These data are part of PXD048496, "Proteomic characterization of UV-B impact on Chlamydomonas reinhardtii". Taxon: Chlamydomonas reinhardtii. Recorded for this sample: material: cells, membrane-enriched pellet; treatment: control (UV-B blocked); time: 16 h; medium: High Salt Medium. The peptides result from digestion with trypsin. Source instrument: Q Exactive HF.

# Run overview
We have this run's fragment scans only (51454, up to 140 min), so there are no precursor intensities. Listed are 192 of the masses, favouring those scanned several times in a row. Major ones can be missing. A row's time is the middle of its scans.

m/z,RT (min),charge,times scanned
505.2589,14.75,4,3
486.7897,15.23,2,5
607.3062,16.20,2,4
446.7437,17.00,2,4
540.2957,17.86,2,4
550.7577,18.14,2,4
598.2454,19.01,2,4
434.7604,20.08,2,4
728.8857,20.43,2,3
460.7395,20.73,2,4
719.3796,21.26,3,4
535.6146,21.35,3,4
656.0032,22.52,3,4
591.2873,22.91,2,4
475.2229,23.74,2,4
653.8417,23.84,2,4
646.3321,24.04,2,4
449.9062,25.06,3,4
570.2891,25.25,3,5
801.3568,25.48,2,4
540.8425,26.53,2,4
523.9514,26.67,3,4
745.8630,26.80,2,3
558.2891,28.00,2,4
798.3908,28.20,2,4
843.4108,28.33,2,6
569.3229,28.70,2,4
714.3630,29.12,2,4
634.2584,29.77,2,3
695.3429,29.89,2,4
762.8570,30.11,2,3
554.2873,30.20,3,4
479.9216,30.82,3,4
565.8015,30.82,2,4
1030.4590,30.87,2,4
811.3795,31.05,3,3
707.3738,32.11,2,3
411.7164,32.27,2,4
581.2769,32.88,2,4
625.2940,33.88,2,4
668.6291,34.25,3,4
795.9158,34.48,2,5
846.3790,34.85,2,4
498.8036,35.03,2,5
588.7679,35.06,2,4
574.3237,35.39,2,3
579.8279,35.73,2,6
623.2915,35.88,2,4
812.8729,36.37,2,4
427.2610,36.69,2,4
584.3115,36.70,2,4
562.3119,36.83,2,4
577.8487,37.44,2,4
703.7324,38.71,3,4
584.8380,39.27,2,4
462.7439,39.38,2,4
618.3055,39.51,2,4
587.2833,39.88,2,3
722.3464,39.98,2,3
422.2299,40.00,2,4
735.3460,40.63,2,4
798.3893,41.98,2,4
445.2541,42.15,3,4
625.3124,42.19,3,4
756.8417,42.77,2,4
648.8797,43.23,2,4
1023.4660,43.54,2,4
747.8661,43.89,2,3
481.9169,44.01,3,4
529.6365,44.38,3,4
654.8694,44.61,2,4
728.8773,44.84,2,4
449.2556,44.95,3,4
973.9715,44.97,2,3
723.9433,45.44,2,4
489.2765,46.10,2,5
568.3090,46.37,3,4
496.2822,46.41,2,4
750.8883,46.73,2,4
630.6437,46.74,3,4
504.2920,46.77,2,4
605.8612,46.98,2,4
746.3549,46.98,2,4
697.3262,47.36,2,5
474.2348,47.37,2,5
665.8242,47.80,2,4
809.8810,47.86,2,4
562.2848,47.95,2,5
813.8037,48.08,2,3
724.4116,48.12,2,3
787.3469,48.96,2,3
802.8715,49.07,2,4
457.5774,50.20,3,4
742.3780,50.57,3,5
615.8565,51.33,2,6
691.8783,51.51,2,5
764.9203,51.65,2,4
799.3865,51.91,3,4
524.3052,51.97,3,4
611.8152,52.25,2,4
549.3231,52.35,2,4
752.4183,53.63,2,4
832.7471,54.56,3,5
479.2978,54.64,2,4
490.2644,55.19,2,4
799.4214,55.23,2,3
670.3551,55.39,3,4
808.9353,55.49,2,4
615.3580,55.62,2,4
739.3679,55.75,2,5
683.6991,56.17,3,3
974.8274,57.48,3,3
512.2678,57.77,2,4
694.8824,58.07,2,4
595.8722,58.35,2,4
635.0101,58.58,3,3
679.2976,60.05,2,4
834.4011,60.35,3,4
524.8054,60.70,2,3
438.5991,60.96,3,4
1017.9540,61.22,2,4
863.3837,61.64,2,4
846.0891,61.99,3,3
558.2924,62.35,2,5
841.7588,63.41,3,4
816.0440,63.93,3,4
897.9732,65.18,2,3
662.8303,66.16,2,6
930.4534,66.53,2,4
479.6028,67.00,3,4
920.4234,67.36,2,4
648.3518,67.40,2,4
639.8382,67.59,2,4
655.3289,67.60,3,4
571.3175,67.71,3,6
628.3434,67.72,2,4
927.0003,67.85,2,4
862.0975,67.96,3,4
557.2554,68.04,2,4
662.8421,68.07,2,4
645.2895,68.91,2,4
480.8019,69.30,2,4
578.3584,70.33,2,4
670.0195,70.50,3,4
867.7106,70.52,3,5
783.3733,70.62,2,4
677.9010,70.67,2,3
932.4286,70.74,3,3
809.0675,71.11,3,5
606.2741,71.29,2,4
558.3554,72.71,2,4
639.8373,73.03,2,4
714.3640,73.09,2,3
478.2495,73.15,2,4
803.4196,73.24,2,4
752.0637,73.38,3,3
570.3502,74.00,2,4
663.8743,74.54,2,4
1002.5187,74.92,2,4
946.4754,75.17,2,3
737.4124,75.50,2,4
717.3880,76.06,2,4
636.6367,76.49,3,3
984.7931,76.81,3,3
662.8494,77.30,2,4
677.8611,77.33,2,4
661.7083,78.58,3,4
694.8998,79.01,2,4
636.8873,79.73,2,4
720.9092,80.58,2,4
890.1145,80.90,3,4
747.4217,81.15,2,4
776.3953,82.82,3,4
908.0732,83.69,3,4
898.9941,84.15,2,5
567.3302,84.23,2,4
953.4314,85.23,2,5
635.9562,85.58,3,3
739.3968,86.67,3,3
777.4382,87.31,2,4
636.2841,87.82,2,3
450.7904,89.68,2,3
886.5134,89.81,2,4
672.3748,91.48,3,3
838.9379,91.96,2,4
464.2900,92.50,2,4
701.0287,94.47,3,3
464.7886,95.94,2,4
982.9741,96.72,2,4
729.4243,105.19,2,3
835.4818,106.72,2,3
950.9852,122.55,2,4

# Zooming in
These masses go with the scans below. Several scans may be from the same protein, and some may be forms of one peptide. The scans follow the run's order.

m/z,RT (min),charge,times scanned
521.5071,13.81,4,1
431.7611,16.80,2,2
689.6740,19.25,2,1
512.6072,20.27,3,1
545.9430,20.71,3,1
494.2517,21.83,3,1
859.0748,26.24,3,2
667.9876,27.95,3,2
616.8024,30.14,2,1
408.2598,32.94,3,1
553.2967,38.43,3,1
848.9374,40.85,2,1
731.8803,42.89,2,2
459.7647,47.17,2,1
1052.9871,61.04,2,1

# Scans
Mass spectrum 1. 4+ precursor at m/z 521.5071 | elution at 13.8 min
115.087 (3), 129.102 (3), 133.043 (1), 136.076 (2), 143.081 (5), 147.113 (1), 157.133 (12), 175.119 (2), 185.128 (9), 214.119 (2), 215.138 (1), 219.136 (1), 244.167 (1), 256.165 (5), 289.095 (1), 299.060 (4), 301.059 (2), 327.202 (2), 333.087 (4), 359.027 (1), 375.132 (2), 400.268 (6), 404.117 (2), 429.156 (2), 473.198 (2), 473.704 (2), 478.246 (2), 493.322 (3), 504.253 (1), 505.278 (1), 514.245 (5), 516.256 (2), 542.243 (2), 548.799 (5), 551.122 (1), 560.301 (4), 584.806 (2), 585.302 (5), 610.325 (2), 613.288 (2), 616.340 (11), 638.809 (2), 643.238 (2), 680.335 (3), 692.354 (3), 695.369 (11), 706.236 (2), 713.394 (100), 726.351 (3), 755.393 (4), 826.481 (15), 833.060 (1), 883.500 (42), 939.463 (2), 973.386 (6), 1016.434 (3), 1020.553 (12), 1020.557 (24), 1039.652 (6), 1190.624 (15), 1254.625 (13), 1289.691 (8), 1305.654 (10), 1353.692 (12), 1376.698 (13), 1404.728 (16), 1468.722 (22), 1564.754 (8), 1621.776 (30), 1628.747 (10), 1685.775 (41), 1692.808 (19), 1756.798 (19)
Best candidate: ALAAAGC[+57.0215]DVSM[+15.9949]HGLPTDRPK
Certainty: 99%
Peak identities:
mz,ion
713.39,y6+
883.50,y8+
1685.78,y15+
1621.78,y15-CH4SO+
1020.56,y9+
1468.72,y13+
1692.81,y16-CH4SO+
1756.80,y16+
1404.73,y13-CH4SO+
1190.62,y11-CH4SO+
826.48,y7+
1254.63,y11+
157.13,a2+
1353.69,y12+
616.34,y5+
1628.75,y14+
185.13,b2+
1289.69,y12-CH4SO+
1564.75,y14-CH4SO+
400.27,y3+
256.17,b3+
143.08,internal AA
333.09,internal GC[+57.0215]D
129.10,y1-H2O+
115.09,internal AA-CO
726.35,y13-NH3++
214.12,internal AAA
327.20,b4+
429.16,internal SM[+15.9949]HG
375.13,internal C[+57.0215]DV
147.11,y1+
289.10,internal AGC[+57.0215]
133.04,imm. C(cam)
244.17,y2+

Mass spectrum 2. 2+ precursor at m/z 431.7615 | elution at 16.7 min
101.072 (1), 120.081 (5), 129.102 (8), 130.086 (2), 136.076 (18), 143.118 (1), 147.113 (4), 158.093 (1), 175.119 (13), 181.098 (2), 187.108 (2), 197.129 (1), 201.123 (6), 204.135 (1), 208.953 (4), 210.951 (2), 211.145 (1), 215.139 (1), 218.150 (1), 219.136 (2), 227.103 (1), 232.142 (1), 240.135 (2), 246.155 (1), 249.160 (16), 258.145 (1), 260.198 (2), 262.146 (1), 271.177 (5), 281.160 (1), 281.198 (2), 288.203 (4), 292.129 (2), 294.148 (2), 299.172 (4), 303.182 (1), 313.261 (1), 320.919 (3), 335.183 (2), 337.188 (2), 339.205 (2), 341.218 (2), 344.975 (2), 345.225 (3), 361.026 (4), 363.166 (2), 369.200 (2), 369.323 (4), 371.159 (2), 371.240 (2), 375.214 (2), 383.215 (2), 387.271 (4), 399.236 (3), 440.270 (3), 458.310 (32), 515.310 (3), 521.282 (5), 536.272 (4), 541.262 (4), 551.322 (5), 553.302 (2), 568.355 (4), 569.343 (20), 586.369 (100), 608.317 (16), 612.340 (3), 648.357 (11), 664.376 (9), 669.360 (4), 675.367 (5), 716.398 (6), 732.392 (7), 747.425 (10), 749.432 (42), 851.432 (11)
Best candidate: LYQAVIR
Certainty: 99%
Peak identities:
mz,ion
586.37,y5+
749.43,y6+
458.31,y4+
569.34,y5-NH3+
136.08,imm. Y
249.16,a2+
175.12,y1+
271.18,y2-NH3+
288.20,y2+
387.27,y3+
299.17,internal QAV
375.21,y6++
363.17,internal YQA
292.13,internal YQ
158.09,y1-NH3+
101.07,imm. Q

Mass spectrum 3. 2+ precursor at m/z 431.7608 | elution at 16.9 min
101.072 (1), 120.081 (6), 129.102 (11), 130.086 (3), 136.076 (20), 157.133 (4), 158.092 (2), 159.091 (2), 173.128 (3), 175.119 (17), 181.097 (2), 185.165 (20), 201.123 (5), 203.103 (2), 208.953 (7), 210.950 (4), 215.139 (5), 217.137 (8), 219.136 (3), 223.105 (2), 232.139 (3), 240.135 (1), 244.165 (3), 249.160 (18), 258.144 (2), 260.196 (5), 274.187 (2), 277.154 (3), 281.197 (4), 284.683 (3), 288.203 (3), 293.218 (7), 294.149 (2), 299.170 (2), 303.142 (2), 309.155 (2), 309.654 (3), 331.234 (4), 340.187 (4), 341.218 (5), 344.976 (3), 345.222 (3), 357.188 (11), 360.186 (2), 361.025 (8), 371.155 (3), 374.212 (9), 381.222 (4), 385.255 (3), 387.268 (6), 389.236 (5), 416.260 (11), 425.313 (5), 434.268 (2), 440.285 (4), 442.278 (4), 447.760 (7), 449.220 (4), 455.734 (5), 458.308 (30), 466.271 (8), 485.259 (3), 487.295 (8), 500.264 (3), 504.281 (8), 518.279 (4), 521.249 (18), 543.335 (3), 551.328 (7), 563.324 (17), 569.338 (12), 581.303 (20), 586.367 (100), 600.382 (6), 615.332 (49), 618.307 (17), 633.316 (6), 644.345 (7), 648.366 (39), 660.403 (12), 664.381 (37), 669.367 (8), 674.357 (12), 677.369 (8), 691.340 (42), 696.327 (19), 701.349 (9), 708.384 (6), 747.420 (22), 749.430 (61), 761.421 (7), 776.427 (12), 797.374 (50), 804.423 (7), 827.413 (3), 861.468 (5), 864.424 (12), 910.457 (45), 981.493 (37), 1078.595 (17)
The same precursor as scan 2 and at about the same time. Recurring here: scan 2's y1+, y2+, y3+, y4+, y5+ and y6+.
Best candidate: LYQAVIR
Certainty: 99%
Peak identities:
mz,ion
586.37,y5+
749.43,y6+
458.31,y4+
136.08,imm. Y
249.16,a2+
175.12,y1+
569.34,y5-NH3+
387.27,y3+
288.20,y2+
277.15,b2+
158.09,y1-NH3+
299.17,internal QAV
101.07,imm. Q
Further peaks fit a co-eluting peptide: IVPALTDDRYK (3+, m/z 430.91): y4+ 581.30, y5+ 696.33, y6+ 797.37, y7+ 910.46, y8+ 981.49

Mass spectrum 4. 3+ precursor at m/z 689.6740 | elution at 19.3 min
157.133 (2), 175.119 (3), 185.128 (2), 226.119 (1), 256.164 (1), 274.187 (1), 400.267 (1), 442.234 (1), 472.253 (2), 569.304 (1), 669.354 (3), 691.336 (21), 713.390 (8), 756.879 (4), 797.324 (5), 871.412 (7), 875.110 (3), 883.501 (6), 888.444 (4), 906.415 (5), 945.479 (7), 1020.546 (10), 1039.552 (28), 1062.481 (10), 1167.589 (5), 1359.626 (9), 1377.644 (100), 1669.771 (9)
Compared with scan 1, this peptide measures about 16.00 Da lighter. The peaks in common include scan 1's b2+, b3+, y3+, y6+, y8+ and y9+. Moved by the same mass: scan 1's y15+ to 1669.77.
Best candidate: ALAAAGC[+57.0215]DVSMHGLPTDRPK
Certainty: 90%
Peak identities:
mz,ion
1020.55,y9+
1669.77,y15+
713.39,y6+
883.50,y8+
906.42,y17++
669.35,y12++
185.13,b2+
157.13,a2+
400.27,y3+
256.16,b3+

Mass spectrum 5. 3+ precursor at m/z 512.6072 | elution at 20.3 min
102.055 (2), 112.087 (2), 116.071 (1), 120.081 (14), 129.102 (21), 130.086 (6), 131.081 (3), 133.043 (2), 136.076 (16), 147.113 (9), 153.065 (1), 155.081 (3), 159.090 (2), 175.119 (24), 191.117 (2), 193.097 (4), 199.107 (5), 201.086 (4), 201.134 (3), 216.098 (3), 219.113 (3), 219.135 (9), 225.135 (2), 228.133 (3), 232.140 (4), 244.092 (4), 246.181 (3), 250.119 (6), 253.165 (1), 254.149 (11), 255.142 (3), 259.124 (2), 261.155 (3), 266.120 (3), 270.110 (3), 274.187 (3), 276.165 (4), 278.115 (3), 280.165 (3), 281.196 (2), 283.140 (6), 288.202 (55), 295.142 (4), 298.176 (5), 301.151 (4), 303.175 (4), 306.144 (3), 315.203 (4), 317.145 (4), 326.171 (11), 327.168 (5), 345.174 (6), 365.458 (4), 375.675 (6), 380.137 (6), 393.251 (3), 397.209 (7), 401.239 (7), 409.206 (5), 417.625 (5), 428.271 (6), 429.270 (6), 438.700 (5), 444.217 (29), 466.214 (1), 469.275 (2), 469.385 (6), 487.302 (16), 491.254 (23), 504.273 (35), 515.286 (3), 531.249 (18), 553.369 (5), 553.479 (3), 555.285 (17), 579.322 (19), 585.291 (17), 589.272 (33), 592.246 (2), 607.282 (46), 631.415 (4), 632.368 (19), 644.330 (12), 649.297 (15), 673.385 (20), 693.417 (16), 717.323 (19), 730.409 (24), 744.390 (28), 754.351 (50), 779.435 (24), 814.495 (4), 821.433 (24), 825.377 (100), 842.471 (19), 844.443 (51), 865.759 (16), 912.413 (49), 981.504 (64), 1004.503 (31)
Best candidate: GTPTVVHNGWAIQR
Certainty: 99%
Peak identities:
mz,ion
981.50,y8+
844.44,y7+
730.41,y6+
175.12,y1+
491.25,y8++
673.39,y5+
487.30,y4+
303.18,y2+
228.13,a3+
131.08,a2+
159.09,imm. W
112.09,imm. R-NH3

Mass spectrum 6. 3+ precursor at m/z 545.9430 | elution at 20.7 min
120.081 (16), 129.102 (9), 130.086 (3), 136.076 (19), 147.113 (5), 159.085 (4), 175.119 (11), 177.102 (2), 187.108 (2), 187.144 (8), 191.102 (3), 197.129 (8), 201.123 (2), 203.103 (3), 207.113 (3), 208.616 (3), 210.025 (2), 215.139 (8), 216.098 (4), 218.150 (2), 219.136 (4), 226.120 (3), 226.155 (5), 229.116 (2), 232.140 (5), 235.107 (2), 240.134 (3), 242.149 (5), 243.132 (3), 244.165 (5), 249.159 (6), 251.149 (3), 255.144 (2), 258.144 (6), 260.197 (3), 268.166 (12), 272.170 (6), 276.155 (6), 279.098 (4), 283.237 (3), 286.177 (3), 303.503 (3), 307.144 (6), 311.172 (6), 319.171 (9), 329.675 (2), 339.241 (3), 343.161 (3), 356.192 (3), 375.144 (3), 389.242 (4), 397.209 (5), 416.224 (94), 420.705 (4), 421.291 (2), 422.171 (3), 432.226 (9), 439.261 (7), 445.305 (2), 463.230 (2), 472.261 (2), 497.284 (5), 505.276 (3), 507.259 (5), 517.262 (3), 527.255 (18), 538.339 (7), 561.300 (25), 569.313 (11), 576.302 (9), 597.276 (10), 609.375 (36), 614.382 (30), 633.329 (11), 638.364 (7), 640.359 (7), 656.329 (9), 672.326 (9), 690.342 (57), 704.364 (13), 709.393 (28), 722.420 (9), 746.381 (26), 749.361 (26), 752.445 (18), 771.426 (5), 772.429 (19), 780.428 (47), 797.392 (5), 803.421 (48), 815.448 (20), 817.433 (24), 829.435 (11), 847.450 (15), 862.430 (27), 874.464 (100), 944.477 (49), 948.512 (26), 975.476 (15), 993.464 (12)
Best candidate: KPNVVAYDGFEPSGR
Certainty: 99%
Peak identities:
mz,ion
416.22,y4+
944.48,b9+
609.38,b6+
749.36,y7+
136.08,imm. Y
772.43,b7+
527.26,y5-H2O+
120.08,imm. F
175.12,y1+
319.17,y3+
538.34,b5+
439.26,b4+
311.17,internal PNV
226.16,b2+
232.14,y2+
208.62,y4++

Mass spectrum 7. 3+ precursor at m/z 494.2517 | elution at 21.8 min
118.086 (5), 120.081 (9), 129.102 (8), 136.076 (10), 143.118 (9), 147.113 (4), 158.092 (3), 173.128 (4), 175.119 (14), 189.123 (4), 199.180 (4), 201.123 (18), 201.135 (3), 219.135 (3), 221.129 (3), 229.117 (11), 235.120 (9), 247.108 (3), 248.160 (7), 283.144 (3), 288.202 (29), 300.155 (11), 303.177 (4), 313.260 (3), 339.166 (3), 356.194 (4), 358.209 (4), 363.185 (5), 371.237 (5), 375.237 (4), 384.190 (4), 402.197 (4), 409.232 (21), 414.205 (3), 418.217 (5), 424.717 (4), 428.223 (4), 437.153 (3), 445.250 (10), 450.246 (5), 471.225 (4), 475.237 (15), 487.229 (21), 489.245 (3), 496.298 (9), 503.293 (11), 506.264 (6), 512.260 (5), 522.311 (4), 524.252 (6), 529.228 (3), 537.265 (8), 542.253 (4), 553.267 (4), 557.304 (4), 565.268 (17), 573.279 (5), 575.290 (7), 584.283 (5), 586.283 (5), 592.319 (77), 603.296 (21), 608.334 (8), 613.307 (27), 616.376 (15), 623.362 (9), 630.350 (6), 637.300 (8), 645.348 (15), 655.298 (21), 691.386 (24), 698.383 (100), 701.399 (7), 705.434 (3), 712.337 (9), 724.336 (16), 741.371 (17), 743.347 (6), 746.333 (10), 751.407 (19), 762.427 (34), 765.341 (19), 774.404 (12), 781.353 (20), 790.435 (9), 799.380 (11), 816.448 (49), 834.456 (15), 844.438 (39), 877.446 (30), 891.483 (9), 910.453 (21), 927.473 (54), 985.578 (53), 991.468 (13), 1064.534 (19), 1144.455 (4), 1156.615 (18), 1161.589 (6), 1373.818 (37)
Best candidate: AALPHM[+15.9949]LQQGWGR
Certainty: 90%
Peak identities:
mz,ion
927.47,y8-CH4SO+
844.44,y7+
603.30,y5+
1064.53,y9-CH4SO+
475.24,y4+
175.12,y1+
991.47,y8+
637.30,b6+
1161.59,y10-CH4SO+
418.22,y3+
158.09,y1-NH3+
414.21,y7-NH3++

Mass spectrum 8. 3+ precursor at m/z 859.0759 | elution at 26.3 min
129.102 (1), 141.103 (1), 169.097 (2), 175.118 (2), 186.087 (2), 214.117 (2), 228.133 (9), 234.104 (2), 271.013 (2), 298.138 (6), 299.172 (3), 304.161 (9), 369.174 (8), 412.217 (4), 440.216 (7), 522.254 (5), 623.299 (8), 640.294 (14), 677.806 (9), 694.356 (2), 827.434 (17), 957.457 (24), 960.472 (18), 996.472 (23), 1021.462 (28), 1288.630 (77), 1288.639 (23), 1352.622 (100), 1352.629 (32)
Best candidate: LNVDAAPAEAAAEPPHPSGM[+15.9949]TLDER
Certainty: 90%
Peak identities:
mz,ion
1288.63,y12-CH4SO+
1352.63,y12+
1021.46,y9+
957.46,y9-CH4SO+
304.16,y2+
228.13,b2+
369.17,internal APAE
440.22,internal PAEAA
298.14,internal PAE
175.12,y1+
214.12,internal AAA

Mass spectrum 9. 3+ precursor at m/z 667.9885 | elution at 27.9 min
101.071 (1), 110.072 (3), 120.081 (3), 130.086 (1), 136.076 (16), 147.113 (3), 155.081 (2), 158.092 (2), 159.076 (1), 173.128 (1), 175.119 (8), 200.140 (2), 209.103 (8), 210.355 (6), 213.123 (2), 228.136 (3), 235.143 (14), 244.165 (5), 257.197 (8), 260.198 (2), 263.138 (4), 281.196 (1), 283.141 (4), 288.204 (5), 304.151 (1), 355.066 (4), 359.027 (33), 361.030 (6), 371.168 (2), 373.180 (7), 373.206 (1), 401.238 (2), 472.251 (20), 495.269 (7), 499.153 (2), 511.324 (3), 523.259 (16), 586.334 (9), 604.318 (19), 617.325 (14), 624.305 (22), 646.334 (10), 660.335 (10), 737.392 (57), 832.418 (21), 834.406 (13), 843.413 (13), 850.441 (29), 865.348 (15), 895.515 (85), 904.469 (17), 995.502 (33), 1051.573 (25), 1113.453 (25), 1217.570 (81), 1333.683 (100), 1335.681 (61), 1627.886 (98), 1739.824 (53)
Best candidate: YVASVQHGAEDEVAEELR
Certainty: 90%
Peak identities:
mz,ion
1217.57,y11+
1739.82,y16+
136.08,imm. Y
235.14,a2+
617.33,y5+
175.12,y1+
288.20,y2+
263.14,b2+
110.07,imm. H
158.09,y1-NH3+
101.07,imm. Q

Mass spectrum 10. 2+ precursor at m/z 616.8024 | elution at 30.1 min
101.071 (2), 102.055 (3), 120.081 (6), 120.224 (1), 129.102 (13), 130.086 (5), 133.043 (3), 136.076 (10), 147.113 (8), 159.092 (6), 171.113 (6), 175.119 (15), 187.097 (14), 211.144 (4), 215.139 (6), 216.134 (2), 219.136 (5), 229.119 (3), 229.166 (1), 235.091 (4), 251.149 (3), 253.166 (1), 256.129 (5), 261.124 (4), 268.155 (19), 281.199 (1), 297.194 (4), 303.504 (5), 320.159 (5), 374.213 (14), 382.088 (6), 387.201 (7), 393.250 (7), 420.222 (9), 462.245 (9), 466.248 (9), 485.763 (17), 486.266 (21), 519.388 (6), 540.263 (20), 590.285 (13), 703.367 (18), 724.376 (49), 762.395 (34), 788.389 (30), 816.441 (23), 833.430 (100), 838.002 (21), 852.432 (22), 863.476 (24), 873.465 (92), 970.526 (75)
Best candidate: MMPGLLEGQEK
Certainty: 99%
Peak identities:
mz,ion
873.47,y8+
970.53,y9+
816.44,y7+
486.27,y9++ iso1
703.37,y6+
485.76,y9++
590.29,y5+
129.10,y1-H2O+
147.11,y1+
130.09,y1-NH3+
235.09,a2+
102.06,imm. E
101.07,imm. Q

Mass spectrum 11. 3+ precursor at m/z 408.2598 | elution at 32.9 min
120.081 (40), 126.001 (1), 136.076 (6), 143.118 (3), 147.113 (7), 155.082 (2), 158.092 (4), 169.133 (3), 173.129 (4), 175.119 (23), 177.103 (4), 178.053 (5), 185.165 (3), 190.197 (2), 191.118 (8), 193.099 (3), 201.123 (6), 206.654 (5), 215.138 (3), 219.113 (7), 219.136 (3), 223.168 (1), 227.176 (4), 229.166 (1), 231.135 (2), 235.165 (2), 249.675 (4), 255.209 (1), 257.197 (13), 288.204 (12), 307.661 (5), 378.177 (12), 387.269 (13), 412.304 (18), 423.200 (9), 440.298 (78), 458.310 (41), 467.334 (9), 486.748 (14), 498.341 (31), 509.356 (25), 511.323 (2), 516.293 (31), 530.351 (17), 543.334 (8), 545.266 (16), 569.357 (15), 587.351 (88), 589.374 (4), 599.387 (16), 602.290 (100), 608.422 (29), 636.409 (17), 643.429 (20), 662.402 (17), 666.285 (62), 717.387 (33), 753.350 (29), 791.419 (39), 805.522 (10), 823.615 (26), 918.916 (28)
Best candidate: IRGIPVEAVIR
Certainty: 99%
Peak identities:
mz,ion
587.35,y5+
440.30,b4+
458.31,y4+
175.12,y1+
412.30,a4+
387.27,y3+
288.20,y2+
158.09,y1-NH3+

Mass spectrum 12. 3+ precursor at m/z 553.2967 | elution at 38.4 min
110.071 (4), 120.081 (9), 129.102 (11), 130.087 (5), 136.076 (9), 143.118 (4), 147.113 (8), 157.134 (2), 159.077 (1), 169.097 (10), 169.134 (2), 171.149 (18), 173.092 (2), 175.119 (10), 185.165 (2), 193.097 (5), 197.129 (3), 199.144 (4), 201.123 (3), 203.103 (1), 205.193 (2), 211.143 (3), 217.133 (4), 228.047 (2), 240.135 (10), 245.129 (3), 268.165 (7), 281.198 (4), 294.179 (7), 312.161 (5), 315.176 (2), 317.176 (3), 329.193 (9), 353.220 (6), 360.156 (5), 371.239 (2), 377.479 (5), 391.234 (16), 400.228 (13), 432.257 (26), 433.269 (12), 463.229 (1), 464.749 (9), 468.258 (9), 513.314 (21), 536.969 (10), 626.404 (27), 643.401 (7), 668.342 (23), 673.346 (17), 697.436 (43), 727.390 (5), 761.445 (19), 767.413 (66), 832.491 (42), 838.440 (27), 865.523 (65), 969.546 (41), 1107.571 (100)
Best candidate: VVNTGSMHALVASPFK
Certainty: 99%
Peak identities:
mz,ion
832.49,y8+
969.55,y9+
761.45,y7+
171.15,a2+
673.35,y13++
391.23,y3+
129.10,y1-H2O+
120.08,imm. F
147.11,y1+
294.18,y2+
130.09,y1-NH3+
199.14,b2+
110.07,imm. H

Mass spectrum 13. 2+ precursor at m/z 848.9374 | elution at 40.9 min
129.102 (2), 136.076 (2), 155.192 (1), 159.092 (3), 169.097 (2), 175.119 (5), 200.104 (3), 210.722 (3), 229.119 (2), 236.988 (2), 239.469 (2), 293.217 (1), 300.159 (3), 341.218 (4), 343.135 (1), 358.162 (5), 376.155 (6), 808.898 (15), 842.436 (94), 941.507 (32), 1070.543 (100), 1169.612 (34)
Best candidate: VAVEEVEVPEEVAAAR
Certainty: 90%
Peak identities:
mz,ion
1070.54,y10+
842.44,y8+
1169.61,y11+
941.51,y9+
175.12,y1+
358.16,internal VEE
229.12,internal VE

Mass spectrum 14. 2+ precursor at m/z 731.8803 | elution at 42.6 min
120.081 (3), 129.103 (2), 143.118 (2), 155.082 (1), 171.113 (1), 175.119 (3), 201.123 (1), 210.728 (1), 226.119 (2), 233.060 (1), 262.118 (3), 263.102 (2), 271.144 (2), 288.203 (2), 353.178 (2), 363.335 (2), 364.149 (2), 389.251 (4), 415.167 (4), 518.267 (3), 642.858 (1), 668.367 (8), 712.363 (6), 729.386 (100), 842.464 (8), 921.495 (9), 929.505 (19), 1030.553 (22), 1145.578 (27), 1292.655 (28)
Best candidate: AVFDTSLPQDTIR
Certainty: 99%
Peak identities:
mz,ion
729.39,y6+
1292.66,y11+
1145.58,y10+
1030.55,y9+
929.51,y8+
842.46,y7+
712.36,y6-NH3+
389.25,y3+
175.12,y1+
120.08,imm. F
143.12,a2+
364.15,internal FDT
288.20,y2+
226.12,internal PQ
263.10,internal FD
171.11,b2+
201.12,internal SL

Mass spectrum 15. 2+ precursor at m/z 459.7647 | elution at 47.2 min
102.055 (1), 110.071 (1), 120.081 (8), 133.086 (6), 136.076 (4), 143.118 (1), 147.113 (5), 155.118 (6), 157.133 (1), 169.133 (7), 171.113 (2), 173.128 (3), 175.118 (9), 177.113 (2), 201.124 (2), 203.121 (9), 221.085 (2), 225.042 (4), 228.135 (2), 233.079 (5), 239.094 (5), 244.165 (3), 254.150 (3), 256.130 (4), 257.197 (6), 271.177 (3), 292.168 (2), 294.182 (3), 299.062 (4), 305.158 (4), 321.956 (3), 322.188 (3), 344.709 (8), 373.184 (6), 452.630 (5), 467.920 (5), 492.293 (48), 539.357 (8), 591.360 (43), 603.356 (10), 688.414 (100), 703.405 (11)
Best candidate: VMPVGLFR
Certainty: 99%
Peak identities:
mz,ion
688.41,y6+
492.29,y4+
591.36,y5+
175.12,y1+
203.12,a2+
344.71,y6++
120.08,imm. F
305.16,y2-NH3+
322.19,y2+
254.15,internal PVG
171.11,internal GL
143.12,internal GL-CO

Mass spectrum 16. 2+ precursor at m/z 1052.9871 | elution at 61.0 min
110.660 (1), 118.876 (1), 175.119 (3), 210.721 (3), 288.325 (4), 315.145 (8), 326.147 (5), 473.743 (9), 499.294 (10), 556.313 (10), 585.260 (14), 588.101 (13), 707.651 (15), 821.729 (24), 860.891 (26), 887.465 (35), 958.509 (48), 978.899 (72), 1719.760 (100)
Best candidate: AWGAPGGNC[+57.0215]FEAGPFSPVQR
Certainty: 90%
Peak identities:
mz,ion
1719.76,y16+
958.51,y9+
887.47,y8+
499.29,y4+
315.15,b3+
326.15,internal PGGN
175.12,y1+

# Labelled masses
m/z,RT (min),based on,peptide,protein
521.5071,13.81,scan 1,ALAAAGC[+57.0215]DVSM[+15.9949]HGLPTDRPK,3-oxoacyl-[acyl-carrier-protein] reductase (A8JDL8)
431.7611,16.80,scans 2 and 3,LYQAVIR,Uncharacterized protein (A0A2K3CV95)
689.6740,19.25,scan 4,ALAAAGC[+57.0215]DVSMHGLPTDRPK,3-oxoacyl-[acyl-carrier-protein] reductase (A8JDL8)
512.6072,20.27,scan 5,GTPTVVHNGWAIQR,Nucleolar GTP-binding protein 1 (A0A2K3DBT0)
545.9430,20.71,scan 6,KPNVVAYDGFEPSGR,tyrosine--tRNA ligase (A0A2K3DVA7)
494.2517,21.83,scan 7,AALPHM[+15.9949]LQQGWGR,3-oxoacyl-[acyl-carrier-protein] reductase (A8JDL8)
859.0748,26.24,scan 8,LNVDAAPAEAAAEPPHPSGM[+15.9949]TLDER,tyrosine--tRNA ligase (A0A2K3DVA7)
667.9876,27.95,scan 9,YVASVQHGAEDEVAEELR,K Homology domain-containing protein (A0A2K3E2Z8)
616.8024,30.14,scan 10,MMPGLLEGQEK,tyrosine--tRNA ligase (A0A2K3DVA7)
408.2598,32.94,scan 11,IRGIPVEAVIR,3-oxoacyl-[acyl-carrier-protein] reductase (A8JDL8)
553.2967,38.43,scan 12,VVNTGSMHALVASPFK,3-oxoacyl-[acyl-carrier-protein] reductase (A8JDL8)
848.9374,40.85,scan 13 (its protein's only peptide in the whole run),VAVEEVEVPEEVAAAR,RRM domain-containing protein (A0A2K3CZ00) (rests on one peptide)
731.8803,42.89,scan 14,AVFDTSLPQDTIR,K Homology domain-containing protein (A0A2K3E2Z8)
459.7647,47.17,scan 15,VMPVGLFR,Uncharacterized protein (A0A2K3CV95)
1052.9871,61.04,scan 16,AWGAPGGNC[+57.0215]FEAGPFSPVQR,Uncharacterized protein (A0A2K3CV95)

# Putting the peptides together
- Scans 1, 4, 7, 11 and 12: 4 peptides of 3-oxoacyl-[acyl-carrier-protein] reductase (CHLRE_12g495850v5, A8JDL8). These scans cover residues 28-47, 130-158 and 209-219 of its 266 residues.
- Scans 2, 3, 15 and 16: 3 peptides of Uncharacterized protein (CHLRE_16g678000v5, A0A2K3CV95). These scans cover residues 182-201 and 282-296 of its 321 residues.
- Scans 6, 8 and 10: 3 peptides of tyrosine--tRNA ligase (CHLRE_03g145727v5, A0A2K3DVA7). These scans cover residues 21-45, 69-83 and 252-262 of its 388 residues.
- Scans 9 and 14: 2 peptides of K Homology domain-containing protein (CHLRE_02g110500v5, A0A2K3E2Z8). These scans cover residues 209-221 and 296-313 of its 466 residues.